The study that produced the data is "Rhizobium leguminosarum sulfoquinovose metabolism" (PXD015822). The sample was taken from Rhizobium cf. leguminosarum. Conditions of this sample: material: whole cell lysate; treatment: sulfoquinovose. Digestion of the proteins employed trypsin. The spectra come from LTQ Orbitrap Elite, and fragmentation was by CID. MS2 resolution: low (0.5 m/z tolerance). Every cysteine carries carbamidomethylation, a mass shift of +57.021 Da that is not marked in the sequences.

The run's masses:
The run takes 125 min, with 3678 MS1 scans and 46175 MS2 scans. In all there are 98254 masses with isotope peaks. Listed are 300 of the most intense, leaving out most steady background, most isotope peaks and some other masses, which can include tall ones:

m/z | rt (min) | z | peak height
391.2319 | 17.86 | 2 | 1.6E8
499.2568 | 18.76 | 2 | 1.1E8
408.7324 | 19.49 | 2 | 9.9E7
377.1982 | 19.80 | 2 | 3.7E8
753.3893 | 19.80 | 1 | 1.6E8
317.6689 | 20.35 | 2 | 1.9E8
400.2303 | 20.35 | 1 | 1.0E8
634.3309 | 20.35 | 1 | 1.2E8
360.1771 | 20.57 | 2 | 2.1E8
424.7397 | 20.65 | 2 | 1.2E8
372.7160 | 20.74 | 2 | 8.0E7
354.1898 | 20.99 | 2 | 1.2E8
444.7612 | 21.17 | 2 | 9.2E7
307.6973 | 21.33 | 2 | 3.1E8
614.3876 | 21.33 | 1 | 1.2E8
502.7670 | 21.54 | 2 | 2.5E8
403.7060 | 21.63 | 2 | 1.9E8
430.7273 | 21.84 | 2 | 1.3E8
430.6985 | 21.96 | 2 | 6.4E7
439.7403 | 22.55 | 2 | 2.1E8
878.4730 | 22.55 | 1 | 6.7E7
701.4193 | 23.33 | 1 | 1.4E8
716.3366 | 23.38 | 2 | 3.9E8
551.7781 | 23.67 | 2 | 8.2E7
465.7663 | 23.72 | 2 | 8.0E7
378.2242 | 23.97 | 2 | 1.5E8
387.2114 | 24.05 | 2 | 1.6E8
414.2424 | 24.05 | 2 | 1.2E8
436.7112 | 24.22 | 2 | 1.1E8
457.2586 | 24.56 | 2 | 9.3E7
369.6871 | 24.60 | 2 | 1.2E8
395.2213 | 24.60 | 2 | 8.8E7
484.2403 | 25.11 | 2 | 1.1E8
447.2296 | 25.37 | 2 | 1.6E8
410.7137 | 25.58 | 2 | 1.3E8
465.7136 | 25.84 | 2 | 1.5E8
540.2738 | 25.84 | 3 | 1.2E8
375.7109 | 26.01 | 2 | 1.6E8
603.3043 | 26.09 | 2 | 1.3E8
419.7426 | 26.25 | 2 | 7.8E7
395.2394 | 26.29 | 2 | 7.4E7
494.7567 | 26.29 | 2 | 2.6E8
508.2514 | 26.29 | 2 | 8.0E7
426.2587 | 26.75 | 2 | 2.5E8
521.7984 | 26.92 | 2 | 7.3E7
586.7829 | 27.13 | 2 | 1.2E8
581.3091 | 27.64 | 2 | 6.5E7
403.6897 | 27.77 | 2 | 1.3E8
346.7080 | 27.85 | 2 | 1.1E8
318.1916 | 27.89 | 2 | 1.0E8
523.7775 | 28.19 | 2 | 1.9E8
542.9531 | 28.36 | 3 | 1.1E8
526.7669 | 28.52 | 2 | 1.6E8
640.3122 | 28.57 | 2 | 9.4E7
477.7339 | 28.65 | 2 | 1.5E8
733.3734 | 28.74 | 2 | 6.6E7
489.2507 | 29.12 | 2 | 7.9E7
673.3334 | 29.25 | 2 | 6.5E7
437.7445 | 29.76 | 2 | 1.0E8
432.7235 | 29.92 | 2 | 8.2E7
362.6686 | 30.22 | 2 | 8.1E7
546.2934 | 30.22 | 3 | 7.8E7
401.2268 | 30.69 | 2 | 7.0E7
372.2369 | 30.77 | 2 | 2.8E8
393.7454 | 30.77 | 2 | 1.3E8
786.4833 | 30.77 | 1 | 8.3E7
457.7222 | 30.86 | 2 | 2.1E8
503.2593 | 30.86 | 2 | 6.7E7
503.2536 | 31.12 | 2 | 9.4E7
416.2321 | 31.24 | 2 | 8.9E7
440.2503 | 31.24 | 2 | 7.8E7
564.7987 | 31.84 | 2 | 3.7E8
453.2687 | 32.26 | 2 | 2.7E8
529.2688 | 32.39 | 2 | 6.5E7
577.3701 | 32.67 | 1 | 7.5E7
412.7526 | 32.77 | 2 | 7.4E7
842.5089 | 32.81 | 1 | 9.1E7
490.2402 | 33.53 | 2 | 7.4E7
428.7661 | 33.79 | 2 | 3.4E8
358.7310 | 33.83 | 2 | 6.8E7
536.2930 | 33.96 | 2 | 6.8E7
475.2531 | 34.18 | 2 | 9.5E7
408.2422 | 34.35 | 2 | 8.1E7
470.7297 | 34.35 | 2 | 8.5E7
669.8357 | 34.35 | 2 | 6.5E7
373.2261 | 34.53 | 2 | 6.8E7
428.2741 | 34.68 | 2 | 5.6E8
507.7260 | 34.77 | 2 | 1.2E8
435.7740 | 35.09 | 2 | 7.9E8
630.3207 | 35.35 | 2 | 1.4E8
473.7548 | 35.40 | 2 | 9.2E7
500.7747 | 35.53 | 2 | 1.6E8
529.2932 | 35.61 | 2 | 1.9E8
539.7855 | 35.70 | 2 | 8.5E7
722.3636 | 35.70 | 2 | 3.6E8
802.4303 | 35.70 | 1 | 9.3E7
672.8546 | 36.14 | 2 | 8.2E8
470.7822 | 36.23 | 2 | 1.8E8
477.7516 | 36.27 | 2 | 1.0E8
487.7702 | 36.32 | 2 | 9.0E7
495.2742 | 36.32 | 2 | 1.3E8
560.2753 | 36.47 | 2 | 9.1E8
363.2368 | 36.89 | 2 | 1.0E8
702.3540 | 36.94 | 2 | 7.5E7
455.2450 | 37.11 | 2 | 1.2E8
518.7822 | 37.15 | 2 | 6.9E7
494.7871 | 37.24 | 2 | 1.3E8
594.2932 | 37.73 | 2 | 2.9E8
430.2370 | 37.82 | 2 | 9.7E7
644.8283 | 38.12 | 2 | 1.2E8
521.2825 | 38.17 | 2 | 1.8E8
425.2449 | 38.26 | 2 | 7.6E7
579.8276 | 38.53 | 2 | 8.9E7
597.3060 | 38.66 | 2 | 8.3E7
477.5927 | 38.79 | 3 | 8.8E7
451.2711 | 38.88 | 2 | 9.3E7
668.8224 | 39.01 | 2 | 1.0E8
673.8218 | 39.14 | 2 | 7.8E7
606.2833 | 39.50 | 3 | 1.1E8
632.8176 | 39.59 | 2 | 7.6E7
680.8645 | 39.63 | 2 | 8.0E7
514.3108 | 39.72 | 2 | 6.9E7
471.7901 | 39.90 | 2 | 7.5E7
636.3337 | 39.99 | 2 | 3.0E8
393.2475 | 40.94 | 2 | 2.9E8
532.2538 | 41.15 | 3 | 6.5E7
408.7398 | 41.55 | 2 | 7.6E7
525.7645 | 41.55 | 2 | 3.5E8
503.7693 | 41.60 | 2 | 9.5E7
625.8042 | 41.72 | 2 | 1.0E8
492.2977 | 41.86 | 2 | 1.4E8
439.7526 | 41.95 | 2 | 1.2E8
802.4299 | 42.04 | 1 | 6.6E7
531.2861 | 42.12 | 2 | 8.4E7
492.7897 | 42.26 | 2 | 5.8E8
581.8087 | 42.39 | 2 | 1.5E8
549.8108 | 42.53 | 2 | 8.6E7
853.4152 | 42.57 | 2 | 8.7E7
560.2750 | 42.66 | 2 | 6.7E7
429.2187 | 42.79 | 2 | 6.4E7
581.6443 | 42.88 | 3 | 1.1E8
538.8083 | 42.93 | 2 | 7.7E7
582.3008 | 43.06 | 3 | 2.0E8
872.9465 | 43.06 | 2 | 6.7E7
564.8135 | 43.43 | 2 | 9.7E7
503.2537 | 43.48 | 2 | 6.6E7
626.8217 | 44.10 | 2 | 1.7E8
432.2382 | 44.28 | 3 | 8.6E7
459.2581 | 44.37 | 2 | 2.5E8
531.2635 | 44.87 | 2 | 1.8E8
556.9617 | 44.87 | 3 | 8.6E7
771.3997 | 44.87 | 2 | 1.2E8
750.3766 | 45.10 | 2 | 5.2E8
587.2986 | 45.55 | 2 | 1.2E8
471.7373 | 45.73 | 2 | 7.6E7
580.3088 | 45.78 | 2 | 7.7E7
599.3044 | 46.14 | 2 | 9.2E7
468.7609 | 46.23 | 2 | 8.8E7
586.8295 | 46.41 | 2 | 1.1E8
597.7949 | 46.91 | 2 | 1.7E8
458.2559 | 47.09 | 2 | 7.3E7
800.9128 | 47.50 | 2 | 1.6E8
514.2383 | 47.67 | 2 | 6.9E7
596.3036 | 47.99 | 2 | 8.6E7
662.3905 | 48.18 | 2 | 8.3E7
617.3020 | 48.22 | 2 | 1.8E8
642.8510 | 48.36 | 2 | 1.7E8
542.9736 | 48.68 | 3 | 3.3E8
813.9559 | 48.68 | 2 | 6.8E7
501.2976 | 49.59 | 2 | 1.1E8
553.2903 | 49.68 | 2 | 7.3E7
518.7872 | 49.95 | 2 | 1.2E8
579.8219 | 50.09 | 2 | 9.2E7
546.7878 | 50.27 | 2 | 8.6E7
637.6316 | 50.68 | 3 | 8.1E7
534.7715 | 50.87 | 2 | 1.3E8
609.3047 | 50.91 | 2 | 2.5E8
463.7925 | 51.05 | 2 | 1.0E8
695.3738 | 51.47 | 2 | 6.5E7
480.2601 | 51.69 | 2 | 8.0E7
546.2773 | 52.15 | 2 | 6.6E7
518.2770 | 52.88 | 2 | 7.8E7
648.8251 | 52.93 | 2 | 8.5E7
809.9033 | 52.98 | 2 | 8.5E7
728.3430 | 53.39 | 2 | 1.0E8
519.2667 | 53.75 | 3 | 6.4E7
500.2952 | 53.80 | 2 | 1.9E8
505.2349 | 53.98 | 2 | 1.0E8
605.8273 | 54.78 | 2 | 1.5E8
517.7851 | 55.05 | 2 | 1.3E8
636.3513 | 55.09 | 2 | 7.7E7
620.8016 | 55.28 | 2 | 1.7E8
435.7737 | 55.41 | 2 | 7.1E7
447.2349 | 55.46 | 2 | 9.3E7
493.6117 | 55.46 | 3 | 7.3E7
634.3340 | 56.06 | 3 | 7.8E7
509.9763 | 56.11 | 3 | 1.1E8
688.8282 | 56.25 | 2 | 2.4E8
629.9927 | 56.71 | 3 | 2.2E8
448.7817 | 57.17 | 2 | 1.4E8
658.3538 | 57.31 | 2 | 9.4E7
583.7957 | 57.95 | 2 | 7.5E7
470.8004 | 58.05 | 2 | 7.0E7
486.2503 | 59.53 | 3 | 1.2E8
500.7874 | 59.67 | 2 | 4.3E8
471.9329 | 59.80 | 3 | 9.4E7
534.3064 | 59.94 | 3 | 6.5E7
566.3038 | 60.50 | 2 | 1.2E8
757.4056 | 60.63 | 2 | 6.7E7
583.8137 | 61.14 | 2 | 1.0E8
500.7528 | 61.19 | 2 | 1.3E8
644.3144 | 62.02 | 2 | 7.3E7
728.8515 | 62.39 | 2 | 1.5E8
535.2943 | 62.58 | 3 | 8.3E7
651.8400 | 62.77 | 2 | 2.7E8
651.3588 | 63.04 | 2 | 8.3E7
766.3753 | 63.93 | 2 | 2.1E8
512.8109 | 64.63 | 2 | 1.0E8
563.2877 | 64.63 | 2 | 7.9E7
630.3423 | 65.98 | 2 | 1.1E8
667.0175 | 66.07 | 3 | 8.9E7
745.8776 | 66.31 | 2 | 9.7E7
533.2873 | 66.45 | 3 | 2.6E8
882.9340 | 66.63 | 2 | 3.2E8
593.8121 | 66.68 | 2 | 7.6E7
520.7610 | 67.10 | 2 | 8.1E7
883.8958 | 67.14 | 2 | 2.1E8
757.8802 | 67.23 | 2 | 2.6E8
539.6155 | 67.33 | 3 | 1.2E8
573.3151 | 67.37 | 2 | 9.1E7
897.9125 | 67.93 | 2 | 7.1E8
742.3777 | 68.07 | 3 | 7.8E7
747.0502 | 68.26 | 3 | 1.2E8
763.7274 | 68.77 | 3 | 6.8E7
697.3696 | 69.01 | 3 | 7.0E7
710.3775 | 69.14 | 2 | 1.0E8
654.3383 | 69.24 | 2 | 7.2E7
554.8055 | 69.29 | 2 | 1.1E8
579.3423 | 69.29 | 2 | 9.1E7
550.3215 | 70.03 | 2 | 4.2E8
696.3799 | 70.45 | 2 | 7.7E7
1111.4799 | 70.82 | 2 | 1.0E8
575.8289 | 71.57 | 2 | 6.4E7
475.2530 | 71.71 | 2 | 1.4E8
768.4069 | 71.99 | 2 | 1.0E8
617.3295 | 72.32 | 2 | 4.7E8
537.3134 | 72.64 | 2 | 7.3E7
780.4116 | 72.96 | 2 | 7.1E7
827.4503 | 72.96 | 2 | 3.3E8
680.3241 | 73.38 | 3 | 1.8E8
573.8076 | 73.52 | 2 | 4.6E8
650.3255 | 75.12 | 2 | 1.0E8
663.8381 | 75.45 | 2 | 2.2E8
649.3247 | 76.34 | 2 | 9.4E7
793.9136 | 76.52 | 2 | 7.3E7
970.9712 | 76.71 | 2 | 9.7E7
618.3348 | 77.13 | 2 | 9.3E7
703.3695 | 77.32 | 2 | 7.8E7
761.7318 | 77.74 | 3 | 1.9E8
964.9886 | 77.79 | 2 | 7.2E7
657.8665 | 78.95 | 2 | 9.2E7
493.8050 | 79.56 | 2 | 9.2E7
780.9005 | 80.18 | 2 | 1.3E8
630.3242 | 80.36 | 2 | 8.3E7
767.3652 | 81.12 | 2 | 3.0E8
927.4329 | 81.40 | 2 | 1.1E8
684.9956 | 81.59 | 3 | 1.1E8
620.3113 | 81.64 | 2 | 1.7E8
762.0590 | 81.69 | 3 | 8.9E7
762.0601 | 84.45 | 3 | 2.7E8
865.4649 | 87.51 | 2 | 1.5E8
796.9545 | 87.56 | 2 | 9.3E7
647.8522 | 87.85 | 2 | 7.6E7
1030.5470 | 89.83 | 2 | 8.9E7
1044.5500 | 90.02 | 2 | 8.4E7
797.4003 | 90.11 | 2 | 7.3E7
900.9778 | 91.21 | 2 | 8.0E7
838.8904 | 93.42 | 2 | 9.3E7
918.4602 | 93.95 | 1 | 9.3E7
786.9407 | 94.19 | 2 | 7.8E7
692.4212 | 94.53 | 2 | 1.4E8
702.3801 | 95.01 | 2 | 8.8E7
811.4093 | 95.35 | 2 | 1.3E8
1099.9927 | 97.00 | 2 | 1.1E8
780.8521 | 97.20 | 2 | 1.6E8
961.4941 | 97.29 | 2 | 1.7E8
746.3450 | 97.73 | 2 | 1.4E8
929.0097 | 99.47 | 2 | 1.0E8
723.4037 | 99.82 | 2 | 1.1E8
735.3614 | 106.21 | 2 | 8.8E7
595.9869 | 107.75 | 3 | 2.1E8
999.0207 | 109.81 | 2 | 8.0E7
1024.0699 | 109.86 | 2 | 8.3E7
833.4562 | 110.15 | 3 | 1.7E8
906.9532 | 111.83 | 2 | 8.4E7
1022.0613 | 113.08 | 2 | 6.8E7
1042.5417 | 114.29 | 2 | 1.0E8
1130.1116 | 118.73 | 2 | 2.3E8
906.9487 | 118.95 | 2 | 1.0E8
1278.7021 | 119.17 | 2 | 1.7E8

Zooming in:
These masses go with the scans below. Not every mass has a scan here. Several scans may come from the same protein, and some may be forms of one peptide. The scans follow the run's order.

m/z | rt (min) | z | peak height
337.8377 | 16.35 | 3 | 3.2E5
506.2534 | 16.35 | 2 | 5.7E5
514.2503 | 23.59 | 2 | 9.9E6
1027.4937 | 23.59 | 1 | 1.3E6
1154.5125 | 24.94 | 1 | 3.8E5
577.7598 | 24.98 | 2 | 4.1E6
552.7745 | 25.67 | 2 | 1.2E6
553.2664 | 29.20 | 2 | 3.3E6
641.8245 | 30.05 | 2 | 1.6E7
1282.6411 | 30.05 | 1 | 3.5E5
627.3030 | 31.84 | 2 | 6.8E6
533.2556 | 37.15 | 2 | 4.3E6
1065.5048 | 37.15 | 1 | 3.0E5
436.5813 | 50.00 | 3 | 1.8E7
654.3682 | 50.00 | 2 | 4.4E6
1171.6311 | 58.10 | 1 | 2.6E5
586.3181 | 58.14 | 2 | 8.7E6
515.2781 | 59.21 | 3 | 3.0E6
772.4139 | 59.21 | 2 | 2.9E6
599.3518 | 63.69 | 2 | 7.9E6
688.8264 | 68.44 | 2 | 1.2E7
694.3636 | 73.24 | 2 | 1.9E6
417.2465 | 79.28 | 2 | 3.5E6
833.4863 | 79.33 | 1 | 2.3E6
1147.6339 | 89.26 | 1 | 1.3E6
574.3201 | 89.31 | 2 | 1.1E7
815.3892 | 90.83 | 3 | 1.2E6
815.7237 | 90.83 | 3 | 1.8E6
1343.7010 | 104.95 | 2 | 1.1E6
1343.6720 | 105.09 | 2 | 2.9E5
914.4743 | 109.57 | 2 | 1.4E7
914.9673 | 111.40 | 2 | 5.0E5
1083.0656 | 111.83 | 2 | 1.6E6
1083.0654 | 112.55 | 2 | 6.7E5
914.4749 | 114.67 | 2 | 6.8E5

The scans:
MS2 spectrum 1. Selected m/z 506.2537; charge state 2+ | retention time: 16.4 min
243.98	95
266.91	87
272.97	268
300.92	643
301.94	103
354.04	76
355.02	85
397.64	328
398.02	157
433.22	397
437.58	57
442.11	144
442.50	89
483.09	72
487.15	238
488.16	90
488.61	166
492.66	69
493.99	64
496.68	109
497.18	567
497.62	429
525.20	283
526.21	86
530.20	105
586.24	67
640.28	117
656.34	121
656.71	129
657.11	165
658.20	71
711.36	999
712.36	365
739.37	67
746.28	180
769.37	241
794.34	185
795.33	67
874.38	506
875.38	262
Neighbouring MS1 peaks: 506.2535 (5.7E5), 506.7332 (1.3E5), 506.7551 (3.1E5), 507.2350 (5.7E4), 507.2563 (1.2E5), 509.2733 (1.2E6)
Best match: HYADVAHAK
How sure: very high, 99%
Source protein: Peptidase (A4U53_32210, A0A179BD19, Rhizobium leguminosarum)
Assignments: a2 (272.97) | b2 (300.92) | b3-H2O (354.04) | y3 (355.02) | b7++ (397.64) | b8++ (433.22) | y8++ (437.58) | b4 (487.15) | b4 M+1 (488.16) | precursor-H2O++ (497.18) | y5 (525.20) | y5 M+1 (526.21) | b5 (586.24) | y6 (640.28) | b6 (657.11) | b6 M+1 (658.20) | y7 (711.36) | y7 M+1 (712.36) | b7 (794.34) | b7 M+1 (795.33) | y8 (874.38) | y8 M+1 (875.38)

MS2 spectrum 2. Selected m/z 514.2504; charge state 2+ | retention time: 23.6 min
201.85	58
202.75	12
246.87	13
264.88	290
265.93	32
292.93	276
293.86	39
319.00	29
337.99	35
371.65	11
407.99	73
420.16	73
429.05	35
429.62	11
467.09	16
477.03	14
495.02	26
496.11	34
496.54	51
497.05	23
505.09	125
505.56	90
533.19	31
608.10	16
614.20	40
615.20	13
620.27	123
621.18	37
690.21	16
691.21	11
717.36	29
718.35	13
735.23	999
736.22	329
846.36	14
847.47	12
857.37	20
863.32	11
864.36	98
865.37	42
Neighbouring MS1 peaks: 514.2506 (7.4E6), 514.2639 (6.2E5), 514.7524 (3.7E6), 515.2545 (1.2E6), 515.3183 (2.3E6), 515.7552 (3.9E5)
Best match: YEDSLTTAK
How sure: very high, 99%
Source protein: Peptidase (A4U53_32210, A0A179BD19, Rhizobium leguminosarum)
Assignments: a2 (264.88) | b2 (292.93) | y3 (319.00) | b3 (407.99) | y4 (420.16) | b4-H2O (477.03) | b4 (495.02) | precursor-H2O++ (505.09) | y5 (533.19) | b5 (608.10) | y6 (620.27) | y6 M+1 (621.18) | y7-H2O (717.36) | y7-H2O M+1 (718.35) | y7 (735.23) | y7 M+1 (736.22) | y8 (864.36) | y8 M+1 (865.37)

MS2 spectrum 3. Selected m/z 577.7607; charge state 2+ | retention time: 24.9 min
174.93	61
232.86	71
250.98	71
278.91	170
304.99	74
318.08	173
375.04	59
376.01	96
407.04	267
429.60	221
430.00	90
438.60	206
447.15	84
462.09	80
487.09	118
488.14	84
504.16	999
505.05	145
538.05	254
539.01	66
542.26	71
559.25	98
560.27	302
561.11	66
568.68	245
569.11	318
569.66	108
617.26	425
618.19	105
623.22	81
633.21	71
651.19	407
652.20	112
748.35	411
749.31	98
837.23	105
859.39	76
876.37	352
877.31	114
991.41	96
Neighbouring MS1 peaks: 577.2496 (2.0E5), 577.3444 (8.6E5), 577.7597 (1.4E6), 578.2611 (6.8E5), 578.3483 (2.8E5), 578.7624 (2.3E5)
Best match: YDQMIGEGNK
How sure: very high, 99%
Source protein: Peptidase (A4U53_32210, A0A179BD19, Rhizobium leguminosarum)
Assignments: a2 (250.98) | b2 (278.91) | y3 (318.08) | b3 (407.04) | y8-H2O++ (429.60) | y8++ (438.60) | y4 (447.15) | y5-NH3 or y9-H2O++ (487.09) | y5 (504.16) | y5 M+1 (505.05) | b4 (538.05) | b4 M+1 (539.01) | precursor-H2O++ (569.11) | y6 (617.26) | y6 M+1 (618.19) | a5 (623.22) | b5-H2O (633.21) | b5 (651.19) | b5 M+1 (652.20) | y7 (748.35) | y7 M+1 (749.31) | b7 (837.23) | y8-NH3 (859.39) | y8 (876.37) | y8 M+1 (877.31) | y9 (991.41)

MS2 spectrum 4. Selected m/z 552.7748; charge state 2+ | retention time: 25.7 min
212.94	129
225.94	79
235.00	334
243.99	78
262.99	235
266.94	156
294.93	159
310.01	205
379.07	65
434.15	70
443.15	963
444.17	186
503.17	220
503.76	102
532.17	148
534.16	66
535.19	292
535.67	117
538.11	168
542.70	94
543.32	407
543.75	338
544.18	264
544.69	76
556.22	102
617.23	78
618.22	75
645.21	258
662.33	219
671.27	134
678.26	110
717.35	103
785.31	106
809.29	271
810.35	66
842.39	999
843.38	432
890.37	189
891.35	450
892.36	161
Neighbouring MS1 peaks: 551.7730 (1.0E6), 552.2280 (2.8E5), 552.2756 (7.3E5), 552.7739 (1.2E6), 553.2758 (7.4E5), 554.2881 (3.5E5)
Best match: VYGNDLPNGR
How sure: very high, 99%
Source protein: Nucleoside/nucleotide kinase family protein (A4U53_11445, A0A179BZS6, Rhizobium leguminosarum)
Assignments: a2 (235.00) | b2 (262.99) | b4 (434.15) | y4 (443.15) | y4 M+1 (444.17) | y9++ (503.17) | b5-NH3 (532.17) | precursor-H2O++ (543.32) | y5 (556.22) | b6-NH3 (645.21) | b6 (662.33) | y6 (671.27) | y7 (785.31) | y8 (842.39) | y8 M+1 (843.38)

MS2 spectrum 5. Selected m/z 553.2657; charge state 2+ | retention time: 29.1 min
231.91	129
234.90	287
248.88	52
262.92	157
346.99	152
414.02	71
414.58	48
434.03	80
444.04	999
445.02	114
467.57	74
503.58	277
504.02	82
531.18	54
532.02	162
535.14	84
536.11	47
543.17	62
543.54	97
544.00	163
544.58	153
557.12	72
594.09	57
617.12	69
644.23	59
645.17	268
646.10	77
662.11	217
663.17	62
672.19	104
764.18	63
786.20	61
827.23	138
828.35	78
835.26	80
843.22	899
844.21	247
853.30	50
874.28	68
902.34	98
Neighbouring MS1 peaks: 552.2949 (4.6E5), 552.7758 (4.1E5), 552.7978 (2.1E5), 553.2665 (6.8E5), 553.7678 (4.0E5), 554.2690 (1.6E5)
Relative to scan 4, the neutral mass is about 0.98 Da heavier. The peaks in common include that scan's b2, b4, b6 and y9++.
Best match: VYGNDLPN(+0.98)GR
How sure: very high, 98%
Source protein: Nucleoside/nucleotide kinase family protein (A4U53_11445, A0A179BZS6, Rhizobium leguminosarum)
Assignments: y2 (231.91) | a2 (234.90) | b2 (262.92) | y3 (346.99) | b4 (434.03) | y4 (444.04) | y4 M+1 (445.02) | y9++ (503.58) | b5-H2O (531.18) | b5-NH3 (532.02) | precursor-H2O++ (544.00) | y5 (557.12) | b6-H2O (644.23) | b6-NH3 (645.17) | b6-NH3 M+1 (646.10) | b6 (662.11) | b6 M+1 (663.17) | y6 (672.19) | y7 (786.20) | y8 (843.22) | y8 M+1 (844.21) | b8 (874.28)

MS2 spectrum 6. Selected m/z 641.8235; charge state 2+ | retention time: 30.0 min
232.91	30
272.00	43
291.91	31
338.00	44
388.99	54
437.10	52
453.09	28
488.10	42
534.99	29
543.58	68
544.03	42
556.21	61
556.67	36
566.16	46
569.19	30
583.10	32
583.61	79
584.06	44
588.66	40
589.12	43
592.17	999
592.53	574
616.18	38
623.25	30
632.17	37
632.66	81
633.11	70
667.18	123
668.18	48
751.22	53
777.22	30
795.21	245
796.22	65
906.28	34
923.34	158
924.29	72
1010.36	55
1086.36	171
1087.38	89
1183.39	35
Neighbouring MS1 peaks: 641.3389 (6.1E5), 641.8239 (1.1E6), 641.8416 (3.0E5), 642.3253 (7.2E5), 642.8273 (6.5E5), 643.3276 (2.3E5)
Best match: VPYQQTEVYR
How sure: very high, 99%
Source protein: Peptidase (A4U53_32210, A0A179BD19, Rhizobium leguminosarum)
Assignments: y2 (338.00) | y3 (437.10) | b4 (488.10) | y8++ (543.58) | y4 (566.16) | y9++ (592.17) | b5 (616.18) | precursor-H2O++ (632.66) | y5 (667.18) | y5 M+1 (668.18) | y6-H2O (777.22) | y6 (795.21) | y6 M+1 (796.22) | y7-NH3 (906.28) | y7 (923.34) | y7 M+1 (924.29) | y8 (1086.36) | y8 M+1 (1087.38) | y9 (1183.39)

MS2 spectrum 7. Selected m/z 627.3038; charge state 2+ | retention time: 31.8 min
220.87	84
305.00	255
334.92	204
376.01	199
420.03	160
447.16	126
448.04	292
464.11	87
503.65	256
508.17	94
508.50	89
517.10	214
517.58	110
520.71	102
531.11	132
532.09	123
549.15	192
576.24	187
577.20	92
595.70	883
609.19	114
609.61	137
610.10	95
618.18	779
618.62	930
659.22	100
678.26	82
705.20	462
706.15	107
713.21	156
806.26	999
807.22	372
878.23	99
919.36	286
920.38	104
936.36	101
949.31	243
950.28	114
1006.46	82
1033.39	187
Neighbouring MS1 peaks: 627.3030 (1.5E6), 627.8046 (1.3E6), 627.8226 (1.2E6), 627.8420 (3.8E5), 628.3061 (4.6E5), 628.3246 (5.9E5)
Best match: GYNLTEEAASAK
How sure: very high, 99%
Source protein: Nucleoside/nucleotide kinase family protein (A4U53_11445, A0A179BZS6, Rhizobium leguminosarum)
Assignments: b2 (220.87) | y3 (305.00) | b3 (334.92) | y4 (376.01) | a4 (420.03) | y5 (447.16) | b4 (448.04) | y10++ (517.10) | b5-H2O (531.11) | b5 (549.15) | y6 (576.24) | y6 M+1 (577.20) | precursor-H2O++ (618.62) | b6 (678.26) | y7 (705.20) | y7 M+1 (706.15) | y8 (806.26) | b8 (878.23) | y9 (919.36) | y9 M+1 (920.38) | b9 (949.31) | b9 M+1 (950.28) | y10 (1033.39)

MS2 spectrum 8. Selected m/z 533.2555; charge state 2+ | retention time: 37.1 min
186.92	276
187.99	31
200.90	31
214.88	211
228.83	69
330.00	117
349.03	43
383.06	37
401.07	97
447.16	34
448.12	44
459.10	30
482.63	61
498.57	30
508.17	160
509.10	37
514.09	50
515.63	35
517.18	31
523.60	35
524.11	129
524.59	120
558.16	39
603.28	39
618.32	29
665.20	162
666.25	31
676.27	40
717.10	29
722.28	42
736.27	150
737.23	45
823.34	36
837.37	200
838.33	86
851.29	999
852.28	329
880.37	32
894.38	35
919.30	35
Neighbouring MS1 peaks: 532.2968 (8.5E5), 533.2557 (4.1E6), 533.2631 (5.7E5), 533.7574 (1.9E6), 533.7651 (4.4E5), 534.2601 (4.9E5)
Best match: TLDAMNAMAK
How sure: very high, 99%
Source protein: Peptidase (A4U53_32210, A0A179BD19, Rhizobium leguminosarum)
Assignments: a2 (186.92) | b2 (214.88) | b3 (330.00) | y3 (349.03) | b4-H2O (383.06) | b4 (401.07) | y9++ (482.63) | b5-H2O (514.09) | y5-NH3 (517.18) | precursor-H2O++ (524.11) | y6 (665.20) | y6 M+1 (666.25) | b7 (717.10) | y7 (736.27) | y7 M+1 (737.23) | y8 (851.29) | y8 M+1 (852.28) | b9 (919.30)

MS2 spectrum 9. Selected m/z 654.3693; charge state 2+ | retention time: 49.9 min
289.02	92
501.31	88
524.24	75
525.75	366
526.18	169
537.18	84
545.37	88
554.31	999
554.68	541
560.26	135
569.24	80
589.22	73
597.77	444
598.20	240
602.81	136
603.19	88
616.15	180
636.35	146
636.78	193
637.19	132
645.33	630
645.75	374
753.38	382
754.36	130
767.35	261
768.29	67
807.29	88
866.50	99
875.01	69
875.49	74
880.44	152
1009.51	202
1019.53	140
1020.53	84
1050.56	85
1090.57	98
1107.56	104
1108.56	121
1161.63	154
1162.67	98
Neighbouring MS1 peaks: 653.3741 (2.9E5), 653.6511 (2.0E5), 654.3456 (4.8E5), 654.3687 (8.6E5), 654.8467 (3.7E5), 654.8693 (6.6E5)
Best match: LSGPSLHDLVAAK
How sure: very high, 99%
Source protein: Peptidase (A4U53_32210, A0A179BD19, Rhizobium leguminosarum)
Assignments: y3 (289.02) | y5 (501.31) | y10++ (525.75) | b6-H2O (537.18) | y11++ (554.31) | y12++ (597.77) | precursor-H2O++ (645.33) | y7 (753.38) | y7 M+1 (754.36) | b8 (807.29) | y8 (866.50) | b10 (1019.53) | b10 M+1 (1020.53) | y10 (1050.56) | b11 (1090.57) | y11 (1107.56) | b12 (1161.63) | b12 M+1 (1162.67)

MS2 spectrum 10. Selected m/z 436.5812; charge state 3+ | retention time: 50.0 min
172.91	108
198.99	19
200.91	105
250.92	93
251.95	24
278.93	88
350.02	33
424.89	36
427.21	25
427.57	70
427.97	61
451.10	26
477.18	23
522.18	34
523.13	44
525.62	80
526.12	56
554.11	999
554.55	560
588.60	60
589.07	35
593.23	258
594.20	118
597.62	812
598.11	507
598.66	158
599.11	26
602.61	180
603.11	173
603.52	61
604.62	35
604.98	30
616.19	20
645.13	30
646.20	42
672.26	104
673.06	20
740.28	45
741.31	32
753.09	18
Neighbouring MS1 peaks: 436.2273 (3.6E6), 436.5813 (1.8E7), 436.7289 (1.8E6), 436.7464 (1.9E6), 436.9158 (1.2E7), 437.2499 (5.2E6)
The same neutral mass as scan 9, at another charge and at about the same time. The peaks in common include scan 9's y10++, y11++ and y12++.
Best match: LSGPSLHDLVAAK
How sure: high, 95%
Source protein: Peptidase (A4U53_32210, A0A179BD19, Rhizobium leguminosarum)
Assignments: y9++ (477.18) | y10++ (525.62) | y11++ (554.11) | y12++ (597.62)

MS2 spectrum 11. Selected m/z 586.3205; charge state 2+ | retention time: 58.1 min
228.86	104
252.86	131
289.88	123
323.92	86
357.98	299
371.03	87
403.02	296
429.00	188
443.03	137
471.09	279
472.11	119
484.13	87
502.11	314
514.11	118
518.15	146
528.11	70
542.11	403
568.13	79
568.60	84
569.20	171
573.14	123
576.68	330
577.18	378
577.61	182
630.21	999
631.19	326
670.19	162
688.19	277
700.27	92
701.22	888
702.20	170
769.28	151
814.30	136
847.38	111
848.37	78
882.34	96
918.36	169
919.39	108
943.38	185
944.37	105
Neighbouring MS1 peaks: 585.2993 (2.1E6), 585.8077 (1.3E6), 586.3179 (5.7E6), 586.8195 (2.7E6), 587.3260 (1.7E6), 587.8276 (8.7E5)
Best match: IDEIAGAVLDR
How sure: very high, 99%
Source protein: Nucleoside/nucleotide kinase family protein (A4U53_11445, A0A179BZS6, Rhizobium leguminosarum)
Assignments: b2 (228.86) | y2 (289.88) | b3 (357.98) | y3 (403.02) | a4 (443.03) | b4 (471.09) | y4-H2O (484.13) | y4 (502.11) | a5 (514.11) | b5 (542.11) | y5 (573.14) | precursor-H2O++ (577.18) | y6 (630.21) | y6 M+1 (631.19) | b7 (670.19) | y7 (701.22) | y7 M+1 (702.20) | b8 (769.28) | y8 (814.30) | b9 (882.34) | y9 (943.38) | y9 M+1 (944.37)

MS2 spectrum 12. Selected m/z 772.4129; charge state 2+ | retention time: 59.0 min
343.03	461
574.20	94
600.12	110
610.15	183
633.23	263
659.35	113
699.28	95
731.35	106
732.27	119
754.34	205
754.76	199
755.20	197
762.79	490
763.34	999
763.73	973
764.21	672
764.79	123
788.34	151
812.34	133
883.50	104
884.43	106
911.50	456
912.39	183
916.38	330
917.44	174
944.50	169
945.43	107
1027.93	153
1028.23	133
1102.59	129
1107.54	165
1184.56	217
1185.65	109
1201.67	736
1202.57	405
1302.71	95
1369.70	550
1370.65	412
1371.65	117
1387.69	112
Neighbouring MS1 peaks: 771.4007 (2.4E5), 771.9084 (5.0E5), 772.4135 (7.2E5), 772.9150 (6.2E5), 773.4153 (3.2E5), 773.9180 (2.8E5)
Best match: RADQEVLVPVFDR
How sure: very high, 99%
Source protein: a variant or close relative of Nucleoside/nucleotide kinase family protein (A4U53_11445, A0A179BZS6, Rhizobium leguminosarum)
Assignments: b3 (343.03) | b5 (600.12) | y5 (633.23) | b6 (699.28) | y6 (732.27) | precursor-H2O++ (763.34) | b7 (812.34) | b8 (911.50) | b8 M+1 (912.39) | y8 (944.50) | y8 M+1 (945.43) | b10 (1107.54) | y10-NH3 (1184.56) | y10-NH3 M+1 (1185.65) | y10 (1201.67) | y10 M+1 (1202.57) | b12 (1369.70) | b12 M+1 (1370.65) | y12 (1387.69)

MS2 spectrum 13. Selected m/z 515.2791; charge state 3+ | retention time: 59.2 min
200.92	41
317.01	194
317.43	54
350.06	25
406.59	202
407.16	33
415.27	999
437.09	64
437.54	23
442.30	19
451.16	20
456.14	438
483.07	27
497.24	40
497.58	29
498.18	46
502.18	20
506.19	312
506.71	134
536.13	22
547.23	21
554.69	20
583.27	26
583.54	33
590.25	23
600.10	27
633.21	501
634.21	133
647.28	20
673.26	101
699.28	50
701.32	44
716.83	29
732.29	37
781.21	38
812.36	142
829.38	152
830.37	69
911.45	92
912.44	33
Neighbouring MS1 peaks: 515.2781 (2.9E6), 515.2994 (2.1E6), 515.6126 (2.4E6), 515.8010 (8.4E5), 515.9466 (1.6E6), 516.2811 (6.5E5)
The same neutral mass as scan 12, in a different charge state and at about the same time. Shared peaks include scan 12's b5, b6, b7, b8, y5 and y6.
Best match: RADQEVLVPVFDR
How sure: very high, 99%
Source protein: a variant or close relative of Nucleoside/nucleotide kinase family protein (A4U53_11445, A0A179BZS6, Rhizobium leguminosarum)
Assignments: y5++ (317.01) | b6++ (350.06) | b7++ (406.59) | y3 (437.09) | b8++ (456.14) | y4 (536.13) | b5-NH3 (583.27) | b5 (600.10) | y5 (633.21) | y5 M+1 (634.21) | b6 (699.28) | y6 (732.29) | b7 (812.36) | b8 (911.45) | b8 M+1 (912.44)

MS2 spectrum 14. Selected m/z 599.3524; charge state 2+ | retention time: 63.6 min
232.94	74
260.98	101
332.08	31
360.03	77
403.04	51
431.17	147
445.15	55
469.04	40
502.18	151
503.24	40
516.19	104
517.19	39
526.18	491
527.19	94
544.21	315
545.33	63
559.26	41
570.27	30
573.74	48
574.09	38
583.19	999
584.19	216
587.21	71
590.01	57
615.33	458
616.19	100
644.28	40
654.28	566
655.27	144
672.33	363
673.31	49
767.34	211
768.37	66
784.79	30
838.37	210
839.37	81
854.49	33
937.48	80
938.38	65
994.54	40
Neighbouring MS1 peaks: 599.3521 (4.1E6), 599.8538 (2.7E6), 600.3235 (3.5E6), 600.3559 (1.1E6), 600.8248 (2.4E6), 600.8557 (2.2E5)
Best match: FLVAIAGPPGAGK
How sure: very high, 99%
Source protein: Nucleoside/nucleotide kinase family protein (A4U53_11445, A0A179BZS6, Rhizobium leguminosarum)
Assignments: a2 (232.94) | b2 (260.98) | b3 (360.03) | b4 (431.17) | a5 (516.19) | y6 (526.18) | y6 M+1 (527.19) | b5 (544.21) | b5 M+1 (545.33) | y7 (583.19) | y7 M+1 (584.19) | a6 (587.21) | b6 (615.33) | b6 M+1 (616.19) | a7 (644.28) | y8 (654.28) | y8 M+1 (655.27) | b7 (672.33) | b7 M+1 (673.31) | y9 (767.34) | y9 M+1 (768.37) | y10 (838.37) | y10 M+1 (839.37) | y11 (937.48) | b11 (994.54)

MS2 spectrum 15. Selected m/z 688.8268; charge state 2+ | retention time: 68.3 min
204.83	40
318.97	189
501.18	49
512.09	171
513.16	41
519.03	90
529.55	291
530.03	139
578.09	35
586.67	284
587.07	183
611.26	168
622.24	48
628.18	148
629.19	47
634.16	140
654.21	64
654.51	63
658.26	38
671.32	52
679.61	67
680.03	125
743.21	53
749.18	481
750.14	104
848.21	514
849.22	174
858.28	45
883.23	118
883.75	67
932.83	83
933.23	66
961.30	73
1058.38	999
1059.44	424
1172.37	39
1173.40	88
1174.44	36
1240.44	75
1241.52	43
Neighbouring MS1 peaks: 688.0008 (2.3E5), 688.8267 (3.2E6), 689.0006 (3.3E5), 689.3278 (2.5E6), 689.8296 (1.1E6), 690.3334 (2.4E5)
Best match: FGNPIVDDWEGK
How sure: very high, 99%
Source protein: Peptidase (A4U53_32210, A0A179BD19, Rhizobium leguminosarum)
Assignments: b2 (204.83) | b3 (318.97) | b5-NH3 (512.09) | b5-NH3 M+1 (513.16) | y4 (519.03) | y9++ (529.55) | y10++ (586.67) | b6-NH3 (611.26) | b6 (628.18) | b6 M+1 (629.19) | y5 (634.16) | precursor-H2O++ (679.61) | b7 (743.21) | y6 (749.18) | y6 M+1 (750.14) | y7 (848.21) | y7 M+1 (849.22) | b8 (858.28) | y8 (961.30) | y9 (1058.38) | y9 M+1 (1059.44) | y10 (1172.37) | b10 (1173.40) | b10 M+1 (1174.44)

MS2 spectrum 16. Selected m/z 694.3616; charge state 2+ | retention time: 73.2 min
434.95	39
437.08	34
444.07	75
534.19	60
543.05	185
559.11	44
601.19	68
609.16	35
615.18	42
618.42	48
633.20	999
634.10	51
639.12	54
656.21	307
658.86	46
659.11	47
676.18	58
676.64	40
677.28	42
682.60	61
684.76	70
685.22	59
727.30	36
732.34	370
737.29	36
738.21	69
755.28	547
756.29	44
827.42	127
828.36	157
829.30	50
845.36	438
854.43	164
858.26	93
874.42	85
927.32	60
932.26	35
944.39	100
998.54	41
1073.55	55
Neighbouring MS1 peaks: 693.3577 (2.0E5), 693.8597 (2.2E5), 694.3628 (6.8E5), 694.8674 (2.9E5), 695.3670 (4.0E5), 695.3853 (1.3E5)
Relative to scan 12, the neutral mass is about 156.10 Da lighter. The peaks in common include that scan's y5, y6 and y8. Moved by the same mass: scan 12's b5 to 444.07 (b4 here), b6 to 543.05 (b5 here), b7 to 656.21 (b6 here), b8 to 755.28 (b7 here).
Best match: ADQEVLVPVFDR
How sure: very high, 99%
Source protein: Nucleoside/nucleotide kinase family protein (A4U53_11445, A0A179BZS6, Rhizobium leguminosarum)
Assignments: y3 (437.08) | b4 (444.07) | b5 (543.05) | y10++ (601.19) | y5-H2O (615.18) | y5 (633.20) | y5 M+1 (634.10) | b6-NH3 (639.12) | b6 (656.21) | y11++ (658.86) | precursor-H2O++ (685.22) | a7 (727.30) | y6 (732.34) | b7-H2O (737.29) | b7-NH3 (738.21) | b7 (755.28) | b7 M+1 (756.29) | y7-H2O (827.42) | y7-NH3 (828.36) | y7-NH3 M+1 (829.30) | y7 (845.36) | y8 (944.39) | y9 (1073.55)

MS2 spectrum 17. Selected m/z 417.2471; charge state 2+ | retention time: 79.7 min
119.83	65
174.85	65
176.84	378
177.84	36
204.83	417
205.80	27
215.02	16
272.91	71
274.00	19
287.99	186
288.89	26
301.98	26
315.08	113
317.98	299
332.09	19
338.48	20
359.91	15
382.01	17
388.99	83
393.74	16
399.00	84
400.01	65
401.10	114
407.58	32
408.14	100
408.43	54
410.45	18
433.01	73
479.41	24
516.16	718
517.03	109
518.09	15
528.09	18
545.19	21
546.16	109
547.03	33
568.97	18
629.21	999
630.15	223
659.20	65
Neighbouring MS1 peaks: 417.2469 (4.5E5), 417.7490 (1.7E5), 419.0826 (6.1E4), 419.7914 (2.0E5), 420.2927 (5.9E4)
Best match: GFLDIIR
How sure: very high, 99%
Source protein: Nucleoside/nucleotide kinase family protein (A4U53_11445, A0A179BZS6, Rhizobium leguminosarum)
Assignments: F immonium (119.83) | y1 (174.85) | a2 (176.84) | b2 (204.83) | y2 (287.99) | y5++ (315.08) | b3 (317.98) | y6++ (388.99) | y3 (401.10) | precursor-H2O++ (408.14) | b4 (433.01) | y4 (516.16) | y4 M+1 (517.03) | b5-H2O (528.09) | b5 (546.16) | b5 M+1 (547.03) | y5 (629.21) | y5 M+1 (630.15) | b6 (659.20)

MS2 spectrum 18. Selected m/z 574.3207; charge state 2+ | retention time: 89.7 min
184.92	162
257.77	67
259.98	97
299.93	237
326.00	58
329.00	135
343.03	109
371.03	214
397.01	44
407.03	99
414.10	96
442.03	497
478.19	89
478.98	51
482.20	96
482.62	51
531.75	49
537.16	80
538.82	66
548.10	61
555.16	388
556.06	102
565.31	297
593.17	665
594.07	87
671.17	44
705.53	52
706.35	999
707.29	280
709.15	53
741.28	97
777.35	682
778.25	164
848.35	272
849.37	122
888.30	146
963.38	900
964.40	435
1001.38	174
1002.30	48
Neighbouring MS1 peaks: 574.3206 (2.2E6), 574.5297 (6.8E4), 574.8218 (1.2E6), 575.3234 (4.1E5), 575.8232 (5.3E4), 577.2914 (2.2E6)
Best match: ALDAAIDAFLK
How sure: very high, 99%
Source protein: Peptidase (A4U53_32210, A0A179BD19, Rhizobium leguminosarum)
Assignments: b2 (184.92) | y2 (259.98) | b3 (299.93) | a4 (343.03) | b4 (371.03) | y3 (407.03) | a5 (414.10) | b5 (442.03) | y4 (478.19) | y9++ (482.20) | b6-H2O (537.16) | y10++ (538.82) | b6 (555.16) | b6 M+1 (556.06) | precursor-H2O++ (565.31) | y5 (593.17) | y5 M+1 (594.07) | y6 (706.35) | y6 M+1 (707.29) | b8 (741.28) | y7 (777.35) | y7 M+1 (778.25) | y8 (848.35) | y8 M+1 (849.37) | b9 (888.30) | y9 (963.38) | y9 M+1 (964.40) | b10 (1001.38) | b10 M+1 (1002.30)

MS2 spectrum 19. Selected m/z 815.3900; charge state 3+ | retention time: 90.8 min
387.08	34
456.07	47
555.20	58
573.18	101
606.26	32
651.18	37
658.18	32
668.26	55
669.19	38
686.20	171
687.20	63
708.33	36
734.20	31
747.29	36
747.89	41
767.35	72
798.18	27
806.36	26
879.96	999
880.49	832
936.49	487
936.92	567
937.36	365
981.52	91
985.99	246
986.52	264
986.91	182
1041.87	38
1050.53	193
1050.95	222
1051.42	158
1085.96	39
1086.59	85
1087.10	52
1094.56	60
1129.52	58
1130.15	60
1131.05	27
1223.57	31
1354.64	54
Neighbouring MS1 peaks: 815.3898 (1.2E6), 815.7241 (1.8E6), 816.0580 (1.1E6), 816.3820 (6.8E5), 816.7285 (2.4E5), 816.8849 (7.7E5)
Best match: GESAEVLPMDGFHMDNAILIER
How sure: high, 90%
Source protein: Nucleoside/nucleotide kinase family protein (A4U53_11445, A0A179BZS6, Rhizobium leguminosarum)
Assignments: b5-H2O (456.07) | b6-H2O (555.20) | b6 (573.18) | y10++ (606.26) | b7-H2O (668.26) | b7 (686.20) | b7 M+1 (687.20) | y12++ (708.33) | y15++ (879.96) | y16++ (936.92) | y17++ (985.99) | y18++ (1050.95) | y19++ (1085.96) | y20++ (1129.52)

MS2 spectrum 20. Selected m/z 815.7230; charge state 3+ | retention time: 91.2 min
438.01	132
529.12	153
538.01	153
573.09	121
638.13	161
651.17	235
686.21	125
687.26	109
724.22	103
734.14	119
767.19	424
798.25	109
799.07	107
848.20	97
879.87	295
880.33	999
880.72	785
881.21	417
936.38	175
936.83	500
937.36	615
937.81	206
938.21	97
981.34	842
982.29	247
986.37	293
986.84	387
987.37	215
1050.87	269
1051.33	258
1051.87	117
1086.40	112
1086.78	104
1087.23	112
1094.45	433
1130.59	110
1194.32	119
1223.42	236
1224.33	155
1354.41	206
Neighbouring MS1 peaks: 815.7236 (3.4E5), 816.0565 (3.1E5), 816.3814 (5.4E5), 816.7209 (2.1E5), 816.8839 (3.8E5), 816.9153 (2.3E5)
Best match: ERGADLRYNM(+15.99)EITLEEAFSGK
How sure: moderate, 75%
Other possibilities: another sequence or form [very low, 25%]
Assignments: y4 (438.01) | b5 (529.12) | y6 (638.13) | y12++ (686.21) | b12-NH3++ or b12-H2O++ (724.22) | y7 (767.19) | b7 (798.25) | y8 (880.33) | y9 (981.34) | y9 M+1 (982.29) | y10 (1094.45) | y11 (1223.42) | y11 M+1 (1224.33)

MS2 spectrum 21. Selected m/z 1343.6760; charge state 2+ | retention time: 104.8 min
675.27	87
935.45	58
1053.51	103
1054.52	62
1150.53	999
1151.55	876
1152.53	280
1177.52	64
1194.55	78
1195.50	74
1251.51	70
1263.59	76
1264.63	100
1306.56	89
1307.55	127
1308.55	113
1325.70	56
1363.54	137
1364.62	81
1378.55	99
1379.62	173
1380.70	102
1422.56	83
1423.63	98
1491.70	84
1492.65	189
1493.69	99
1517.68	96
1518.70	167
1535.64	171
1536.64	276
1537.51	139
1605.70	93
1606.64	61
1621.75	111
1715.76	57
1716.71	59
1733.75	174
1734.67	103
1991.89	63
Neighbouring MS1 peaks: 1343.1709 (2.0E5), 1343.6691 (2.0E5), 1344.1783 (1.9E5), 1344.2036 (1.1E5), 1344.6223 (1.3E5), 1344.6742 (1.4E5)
Best match: VIAALDLGTVQLEGSDSLDNPNAVFQ
How sure: low, 60%
Other possibilities: another sequence or form [low, 40%]
Source protein: a variant or close relative of Peptidase (A4U53_32210, A0A179BD19, Rhizobium leguminosarum), if the peptide is right
Assignments: y6 (675.27) | b10-H2O (935.45) | a11 (1053.51) | b12-NH3 (1177.52) | b12 (1194.55) | b12 M+1 (1195.50) | y12 (1306.56) | y13 (1363.54) | y13 M+1 (1364.62) | y14 (1492.65) | y14 M+1 (1493.69) | y15 (1605.70) | y15 M+1 (1606.64) | y16-H2O (1715.76) | y16 (1733.75) | y16 M+1 (1734.67)

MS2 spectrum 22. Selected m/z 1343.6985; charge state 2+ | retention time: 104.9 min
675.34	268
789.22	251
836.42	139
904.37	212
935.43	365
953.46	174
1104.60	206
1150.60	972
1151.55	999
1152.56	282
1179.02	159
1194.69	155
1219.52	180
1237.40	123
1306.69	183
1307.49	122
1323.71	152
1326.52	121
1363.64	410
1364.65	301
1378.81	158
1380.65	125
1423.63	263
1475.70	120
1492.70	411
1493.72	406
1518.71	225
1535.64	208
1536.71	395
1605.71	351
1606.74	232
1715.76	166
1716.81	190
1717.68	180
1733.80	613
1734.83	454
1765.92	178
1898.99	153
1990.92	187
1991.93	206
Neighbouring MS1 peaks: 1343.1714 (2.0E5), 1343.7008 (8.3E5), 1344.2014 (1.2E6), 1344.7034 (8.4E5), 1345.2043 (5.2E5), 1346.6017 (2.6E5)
Best match: VIAALDLGTVQLEGSDSLDNPNAVFK
How sure: high, 90%
Source protein: Peptidase (A4U53_32210, A0A179BD19, Rhizobium leguminosarum)
Assignments: y6 (675.34) | b9-H2O (836.42) | y8 (904.37) | b10-H2O (935.43) | b10 (953.46) | y10 (1104.60) | b12 (1194.69) | y11 (1219.52) | b13-NH3 or y12 (1306.69) | b13 (1323.71) | y13 (1363.64) | y13 M+1 (1364.65) | b14 (1380.65) | y14-NH3 (1475.70) | y14 (1492.70) | y14 M+1 (1493.72) | y15 (1605.71) | y15 M+1 (1606.74) | y16-H2O (1715.76) | y16 (1733.80) | y16 M+1 (1734.83) | b18-NH3 (1765.92) | y19 (1990.92) | y19 M+1 (1991.93)

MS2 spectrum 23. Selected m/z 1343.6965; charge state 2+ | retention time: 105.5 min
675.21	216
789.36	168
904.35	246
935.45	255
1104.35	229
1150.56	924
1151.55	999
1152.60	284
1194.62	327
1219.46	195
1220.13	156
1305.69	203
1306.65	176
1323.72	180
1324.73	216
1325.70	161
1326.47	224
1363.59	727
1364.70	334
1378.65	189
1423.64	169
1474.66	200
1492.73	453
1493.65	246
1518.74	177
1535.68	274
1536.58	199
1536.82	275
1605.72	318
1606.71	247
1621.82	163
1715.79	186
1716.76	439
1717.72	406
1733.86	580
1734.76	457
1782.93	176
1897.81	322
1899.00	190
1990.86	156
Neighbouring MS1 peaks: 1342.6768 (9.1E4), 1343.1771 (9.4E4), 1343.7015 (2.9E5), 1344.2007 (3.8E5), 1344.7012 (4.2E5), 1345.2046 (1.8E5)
Same precursor as scan 22. The peaks in common include that scan's y8, y10, y11, y13, y14, y15, y16 and y19.
Best match: VIAALDLGTVQLEGSDSLDNPNAVFK
How sure: high, 90%
Source protein: Peptidase (A4U53_32210, A0A179BD19, Rhizobium leguminosarum)
Assignments: y6 (675.21) | y7 (789.36) | y8 (904.35) | b10-H2O (935.45) | y10 (1104.35) | b12 (1194.62) | y11 (1219.46) | b13-H2O (1305.69) | b13 (1323.72) | y13 (1363.59) | y13 M+1 (1364.70) | y14-H2O (1474.66) | y14 (1492.73) | y14 M+1 (1493.65) | y15 (1605.72) | y15 M+1 (1606.71) | y16-H2O (1715.79) | y16-NH3 (1716.76) | y16-NH3 M+1 (1717.72) | y16 (1733.86) | y16 M+1 (1734.76) | b18 (1782.93) | b19 (1897.81) | b19 M+1 (1899.00) | y19 (1990.86)

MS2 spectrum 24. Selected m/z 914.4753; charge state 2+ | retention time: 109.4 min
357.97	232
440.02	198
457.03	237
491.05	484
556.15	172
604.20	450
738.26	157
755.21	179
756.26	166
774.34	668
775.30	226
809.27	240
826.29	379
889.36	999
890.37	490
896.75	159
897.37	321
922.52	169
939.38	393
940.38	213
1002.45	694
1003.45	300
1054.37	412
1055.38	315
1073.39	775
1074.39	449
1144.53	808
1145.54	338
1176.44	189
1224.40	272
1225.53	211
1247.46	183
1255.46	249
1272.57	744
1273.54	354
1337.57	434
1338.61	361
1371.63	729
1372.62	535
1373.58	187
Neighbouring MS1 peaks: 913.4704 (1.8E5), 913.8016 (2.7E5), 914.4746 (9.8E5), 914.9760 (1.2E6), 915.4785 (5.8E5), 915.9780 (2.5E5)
Best match: DGNAVVQAAIDGLIDQTK
How sure: very high, 99%
Source protein: Peptidase (A4U53_32210, A0A179BD19, Rhizobium leguminosarum)
Assignments: b4 (357.97) | b5-NH3 (440.02) | b5 (457.03) | y4 (491.05) | b6 (556.15) | y5 (604.20) | b8-NH3 (738.26) | b8 (755.21) | y7 (774.34) | y7 M+1 (775.30) | b9-NH3 (809.27) | b9 (826.29) | y8 (889.36) | y8 M+1 (890.37) | b10 (939.38) | b10 M+1 (940.38) | y9 (1002.45) | y9 M+1 (1003.45) | b11 (1054.37) | b11 M+1 (1055.38) | y10 (1073.39) | y10 M+1 (1074.39) | y11 (1144.53) | y11 M+1 (1145.54) | b13 (1224.40) | b13 M+1 (1225.53) | y12-NH3 (1255.46) | y12 (1272.57) | y12 M+1 (1273.54) | b14 (1337.57) | b14 M+1 (1338.61) | y13 (1371.63) | y13 M+1 (1372.62)

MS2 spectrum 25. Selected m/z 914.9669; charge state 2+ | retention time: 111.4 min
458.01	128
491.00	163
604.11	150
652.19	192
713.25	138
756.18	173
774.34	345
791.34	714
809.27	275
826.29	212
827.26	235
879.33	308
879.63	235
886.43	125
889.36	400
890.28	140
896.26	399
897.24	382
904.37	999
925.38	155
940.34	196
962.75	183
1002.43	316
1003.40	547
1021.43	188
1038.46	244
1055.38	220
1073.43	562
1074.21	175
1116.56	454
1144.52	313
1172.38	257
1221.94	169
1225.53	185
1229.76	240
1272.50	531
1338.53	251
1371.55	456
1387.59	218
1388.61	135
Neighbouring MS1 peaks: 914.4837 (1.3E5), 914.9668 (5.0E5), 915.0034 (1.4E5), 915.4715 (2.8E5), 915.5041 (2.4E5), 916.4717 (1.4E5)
Against scan 24, this peptide measures about 0.98 Da heavier. The peaks in common include that scan's y5, y7, y8, y9, y10, y11, y12 and y13.
Best match: DGN(+0.98)AVVQAAIDGLIDQTK
How sure: high, 90%
Source protein: Peptidase (A4U53_32210, A0A179BD19, Rhizobium leguminosarum)
Assignments: b5 (458.01) | y4 (491.00) | y5 (604.11) | b8 (756.18) | y7 (774.34) | b9-H2O (809.27) | b9 (827.26) | y8 (889.36) | y8 M+1 (890.28) | b10 (940.34) | y9 (1002.43) | b11 (1055.38) | y10 (1073.43) | y11 (1144.52) | b13 (1225.53) | y12 (1272.50) | b14 (1338.53) | y13 (1371.55)

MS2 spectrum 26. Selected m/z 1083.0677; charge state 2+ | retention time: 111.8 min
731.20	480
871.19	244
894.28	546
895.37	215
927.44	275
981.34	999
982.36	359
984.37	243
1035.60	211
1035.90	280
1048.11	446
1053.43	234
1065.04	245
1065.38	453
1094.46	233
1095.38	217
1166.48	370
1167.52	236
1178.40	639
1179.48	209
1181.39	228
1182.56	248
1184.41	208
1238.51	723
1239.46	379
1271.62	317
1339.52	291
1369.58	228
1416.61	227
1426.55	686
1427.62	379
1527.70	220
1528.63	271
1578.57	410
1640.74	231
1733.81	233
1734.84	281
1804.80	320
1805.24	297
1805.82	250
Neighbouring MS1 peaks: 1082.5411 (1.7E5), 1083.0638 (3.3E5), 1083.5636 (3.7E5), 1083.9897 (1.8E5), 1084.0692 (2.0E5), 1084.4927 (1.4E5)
Best match: AGLVAILTGMGSLSYGELAGER
How sure: very high, 99%
Source protein: Peptidase (A4U53_32210, A0A179BD19, Rhizobium leguminosarum)
Assignments: y7 (731.20) | y8 (894.28) | y8 M+1 (895.37) | b10 (927.44) | y9 (981.34) | y9 M+1 (982.36) | b11 (984.37) | b12-H2O (1053.43) | y10 (1094.46) | b13-H2O (1166.48) | b13-H2O M+1 (1167.52) | y11 (1181.39) | y12 (1238.51) | y12 M+1 (1239.46) | b14 (1271.62) | y13 (1369.58) | b15-H2O (1416.61) | y14 (1426.55) | y14 M+1 (1427.62) | y15 (1527.70) | y16 (1640.74) | b18 (1733.81) | b18 M+1 (1734.84) | b19 (1804.80)

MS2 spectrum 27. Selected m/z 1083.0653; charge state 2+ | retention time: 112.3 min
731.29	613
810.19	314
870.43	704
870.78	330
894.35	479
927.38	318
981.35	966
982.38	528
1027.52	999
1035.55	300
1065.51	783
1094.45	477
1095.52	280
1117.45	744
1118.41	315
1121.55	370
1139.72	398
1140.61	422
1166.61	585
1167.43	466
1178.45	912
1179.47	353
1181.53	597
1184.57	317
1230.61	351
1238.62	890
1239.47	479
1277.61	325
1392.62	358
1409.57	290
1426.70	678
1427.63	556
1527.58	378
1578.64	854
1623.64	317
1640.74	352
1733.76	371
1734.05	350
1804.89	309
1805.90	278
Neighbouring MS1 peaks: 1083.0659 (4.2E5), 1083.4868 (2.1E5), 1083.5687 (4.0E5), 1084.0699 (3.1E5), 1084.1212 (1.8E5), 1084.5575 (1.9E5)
The same precursor as scan 26. Shared peaks include scan 26's y8, y9, y10, y11, y12, y14, y15 and y16.
Best match: AGLVAILTGMGSLSYGELAGER
How sure: very high, 99%
Source protein: Peptidase (A4U53_32210, A0A179BD19, Rhizobium leguminosarum)
Assignments: y7 (731.29) | y8 (894.35) | b10 (927.38) | y9 (981.35) | y9 M+1 (982.38) | y10 (1094.45) | y10 M+1 (1095.52) | b13-H2O (1166.61) | b13-H2O M+1 (1167.43) | y11 (1181.53) | b13 (1184.57) | y12 (1238.62) | y12 M+1 (1239.47) | y14-NH3 (1409.57) | y14 (1426.70) | y14 M+1 (1427.63) | y15 (1527.58) | y16 (1640.74) | b18 (1733.76) | b19 (1804.89) | b19 M+1 (1805.90)

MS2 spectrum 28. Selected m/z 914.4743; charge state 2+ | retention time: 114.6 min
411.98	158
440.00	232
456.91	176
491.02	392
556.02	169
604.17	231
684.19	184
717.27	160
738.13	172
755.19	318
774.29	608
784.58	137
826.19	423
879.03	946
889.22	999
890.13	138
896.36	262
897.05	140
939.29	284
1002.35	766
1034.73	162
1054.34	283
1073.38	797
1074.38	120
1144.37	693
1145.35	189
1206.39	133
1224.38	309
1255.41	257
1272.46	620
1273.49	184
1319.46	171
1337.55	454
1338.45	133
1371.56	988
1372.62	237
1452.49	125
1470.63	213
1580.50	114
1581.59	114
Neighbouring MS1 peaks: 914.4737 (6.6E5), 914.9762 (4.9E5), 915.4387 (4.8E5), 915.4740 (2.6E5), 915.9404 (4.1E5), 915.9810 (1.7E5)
The same precursor as scan 24, but 5 min later. The peaks in common include scan 24's y5, y7, y8, y9, y10, y11, y12 and y13.
Best match: DGNAVVQAAIDGLIDQTK
How sure: very high, 99%
Source protein: Peptidase (A4U53_32210, A0A179BD19, Rhizobium leguminosarum)
Assignments: b5-NH3 (440.00) | b5 (456.91) | y4 (491.02) | b6 (556.02) | y5 (604.17) | b7 (684.19) | y6 (717.27) | b8-NH3 (738.13) | b8 (755.19) | y7 (774.29) | b9 (826.19) | y8 (889.22) | y8 M+1 (890.13) | b10 (939.29) | y9 (1002.35) | b11 (1054.34) | y10 (1073.38) | y10 M+1 (1074.38) | y11 (1144.37) | y11 M+1 (1145.35) | b13-H2O (1206.39) | b13 (1224.38) | y12-NH3 (1255.41) | y12 (1272.46) | y12 M+1 (1273.49) | b14-H2O (1319.46) | b14 (1337.55) | b14 M+1 (1338.45) | y13 (1371.56) | y13 M+1 (1372.62) | b15 (1452.49) | y14 (1470.63) | b16 (1580.50) | b16 M+1 (1581.59)

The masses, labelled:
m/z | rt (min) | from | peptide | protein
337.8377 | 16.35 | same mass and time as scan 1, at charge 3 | HYADVAHAK | Peptidase (A0A179BD19)
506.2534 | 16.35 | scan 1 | HYADVAHAK | Peptidase (A0A179BD19)
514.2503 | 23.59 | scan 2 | YEDSLTTAK | Peptidase (A0A179BD19)
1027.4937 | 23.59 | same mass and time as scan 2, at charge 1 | YEDSLTTAK | Peptidase (A0A179BD19)
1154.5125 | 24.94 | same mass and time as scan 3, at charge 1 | YDQMIGEGNK | Peptidase (A0A179BD19)
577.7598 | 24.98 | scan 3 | YDQMIGEGNK | Peptidase (A0A179BD19)
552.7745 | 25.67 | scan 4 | VYGNDLPNGR | Nucleoside/nucleotide kinase family protein (A0A179BZS6)
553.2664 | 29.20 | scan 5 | VYGNDLPN(+0.98)GR | Nucleoside/nucleotide kinase family protein (A0A179BZS6)
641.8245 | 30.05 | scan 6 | VPYQQTEVYR | Peptidase (A0A179BD19)
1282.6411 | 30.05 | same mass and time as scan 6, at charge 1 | VPYQQTEVYR | Peptidase (A0A179BD19)
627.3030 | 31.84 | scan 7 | GYNLTEEAASAK | Nucleoside/nucleotide kinase family protein (A0A179BZS6)
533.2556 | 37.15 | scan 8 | TLDAMNAMAK | Peptidase (A0A179BD19)
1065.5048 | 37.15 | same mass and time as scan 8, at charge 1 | TLDAMNAMAK | Peptidase (A0A179BD19)
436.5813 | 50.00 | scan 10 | LSGPSLHDLVAAK | Peptidase (A0A179BD19)
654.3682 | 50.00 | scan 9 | LSGPSLHDLVAAK | Peptidase (A0A179BD19)
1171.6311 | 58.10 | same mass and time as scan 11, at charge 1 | IDEIAGAVLDR | Nucleoside/nucleotide kinase family protein (A0A179BZS6)
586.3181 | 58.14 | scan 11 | IDEIAGAVLDR | Nucleoside/nucleotide kinase family protein (A0A179BZS6)
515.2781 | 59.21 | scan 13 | RADQEVLVPVFDR | a variant or close relative of Nucleoside/nucleotide kinase family protein (A0A179BZS6)
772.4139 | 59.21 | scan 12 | RADQEVLVPVFDR | a variant or close relative of Nucleoside/nucleotide kinase family protein (A0A179BZS6)
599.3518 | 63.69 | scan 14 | FLVAIAGPPGAGK | Nucleoside/nucleotide kinase family protein (A0A179BZS6)
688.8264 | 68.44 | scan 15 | FGNPIVDDWEGK | Peptidase (A0A179BD19)
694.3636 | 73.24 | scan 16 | ADQEVLVPVFDR | Nucleoside/nucleotide kinase family protein (A0A179BZS6)
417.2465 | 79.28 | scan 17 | GFLDIIR | Nucleoside/nucleotide kinase family protein (A0A179BZS6)
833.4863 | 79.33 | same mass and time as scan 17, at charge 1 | GFLDIIR | Nucleoside/nucleotide kinase family protein (A0A179BZS6)
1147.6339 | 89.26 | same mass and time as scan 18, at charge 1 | ALDAAIDAFLK | Peptidase (A0A179BD19)
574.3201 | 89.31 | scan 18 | ALDAAIDAFLK | Peptidase (A0A179BD19)
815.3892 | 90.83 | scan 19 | GESAEVLPMDGFHMDNAILIER | Nucleoside/nucleotide kinase family protein (A0A179BZS6)
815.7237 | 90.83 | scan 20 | ERGADLRYNM(+15.99)EITLEEAFSGK (uncertain) | -
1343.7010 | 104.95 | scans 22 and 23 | VIAALDLGTVQLEGSDSLDNPNAVFK | Peptidase (A0A179BD19)
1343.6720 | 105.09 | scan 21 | VIAALDLGTVQLEGSDSLDNPNAVFQ (uncertain) | a variant or close relative of Peptidase (A0A179BD19), if the peptide is right
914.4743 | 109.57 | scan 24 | DGNAVVQAAIDGLIDQTK | Peptidase (A0A179BD19)
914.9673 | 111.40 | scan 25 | DGN(+0.98)AVVQAAIDGLIDQTK | Peptidase (A0A179BD19)
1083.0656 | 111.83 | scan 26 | AGLVAILTGMGSLSYGELAGER | Peptidase (A0A179BD19)
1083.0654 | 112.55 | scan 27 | AGLVAILTGMGSLSYGELAGER | Peptidase (A0A179BD19)
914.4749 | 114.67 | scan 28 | DGNAVVQAAIDGLIDQTK | Peptidase (A0A179BD19)

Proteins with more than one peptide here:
- Scans 1, 2, 3, 6, 8, 9, 10, 15, 18, 22, 23, 24, 25, 26, 27 and 28: 11 peptides of Peptidase (A4U53_32210, A0A179BD19, Rhizobium leguminosarum). These scans cover residues 35-63, 82-103, 254-275, 323-335, 350-359, 367-394 and 399-424 of its 424 residues. Scan 21 may belong here too.
- Scans 4, 5, 7, 11, 12, 13, 14, 16, 17 and 19: 8 peptides of Nucleoside/nucleotide kinase family protein (A4U53_11445, A0A179BZS6, Rhizobium leguminosarum) or of its close relatives.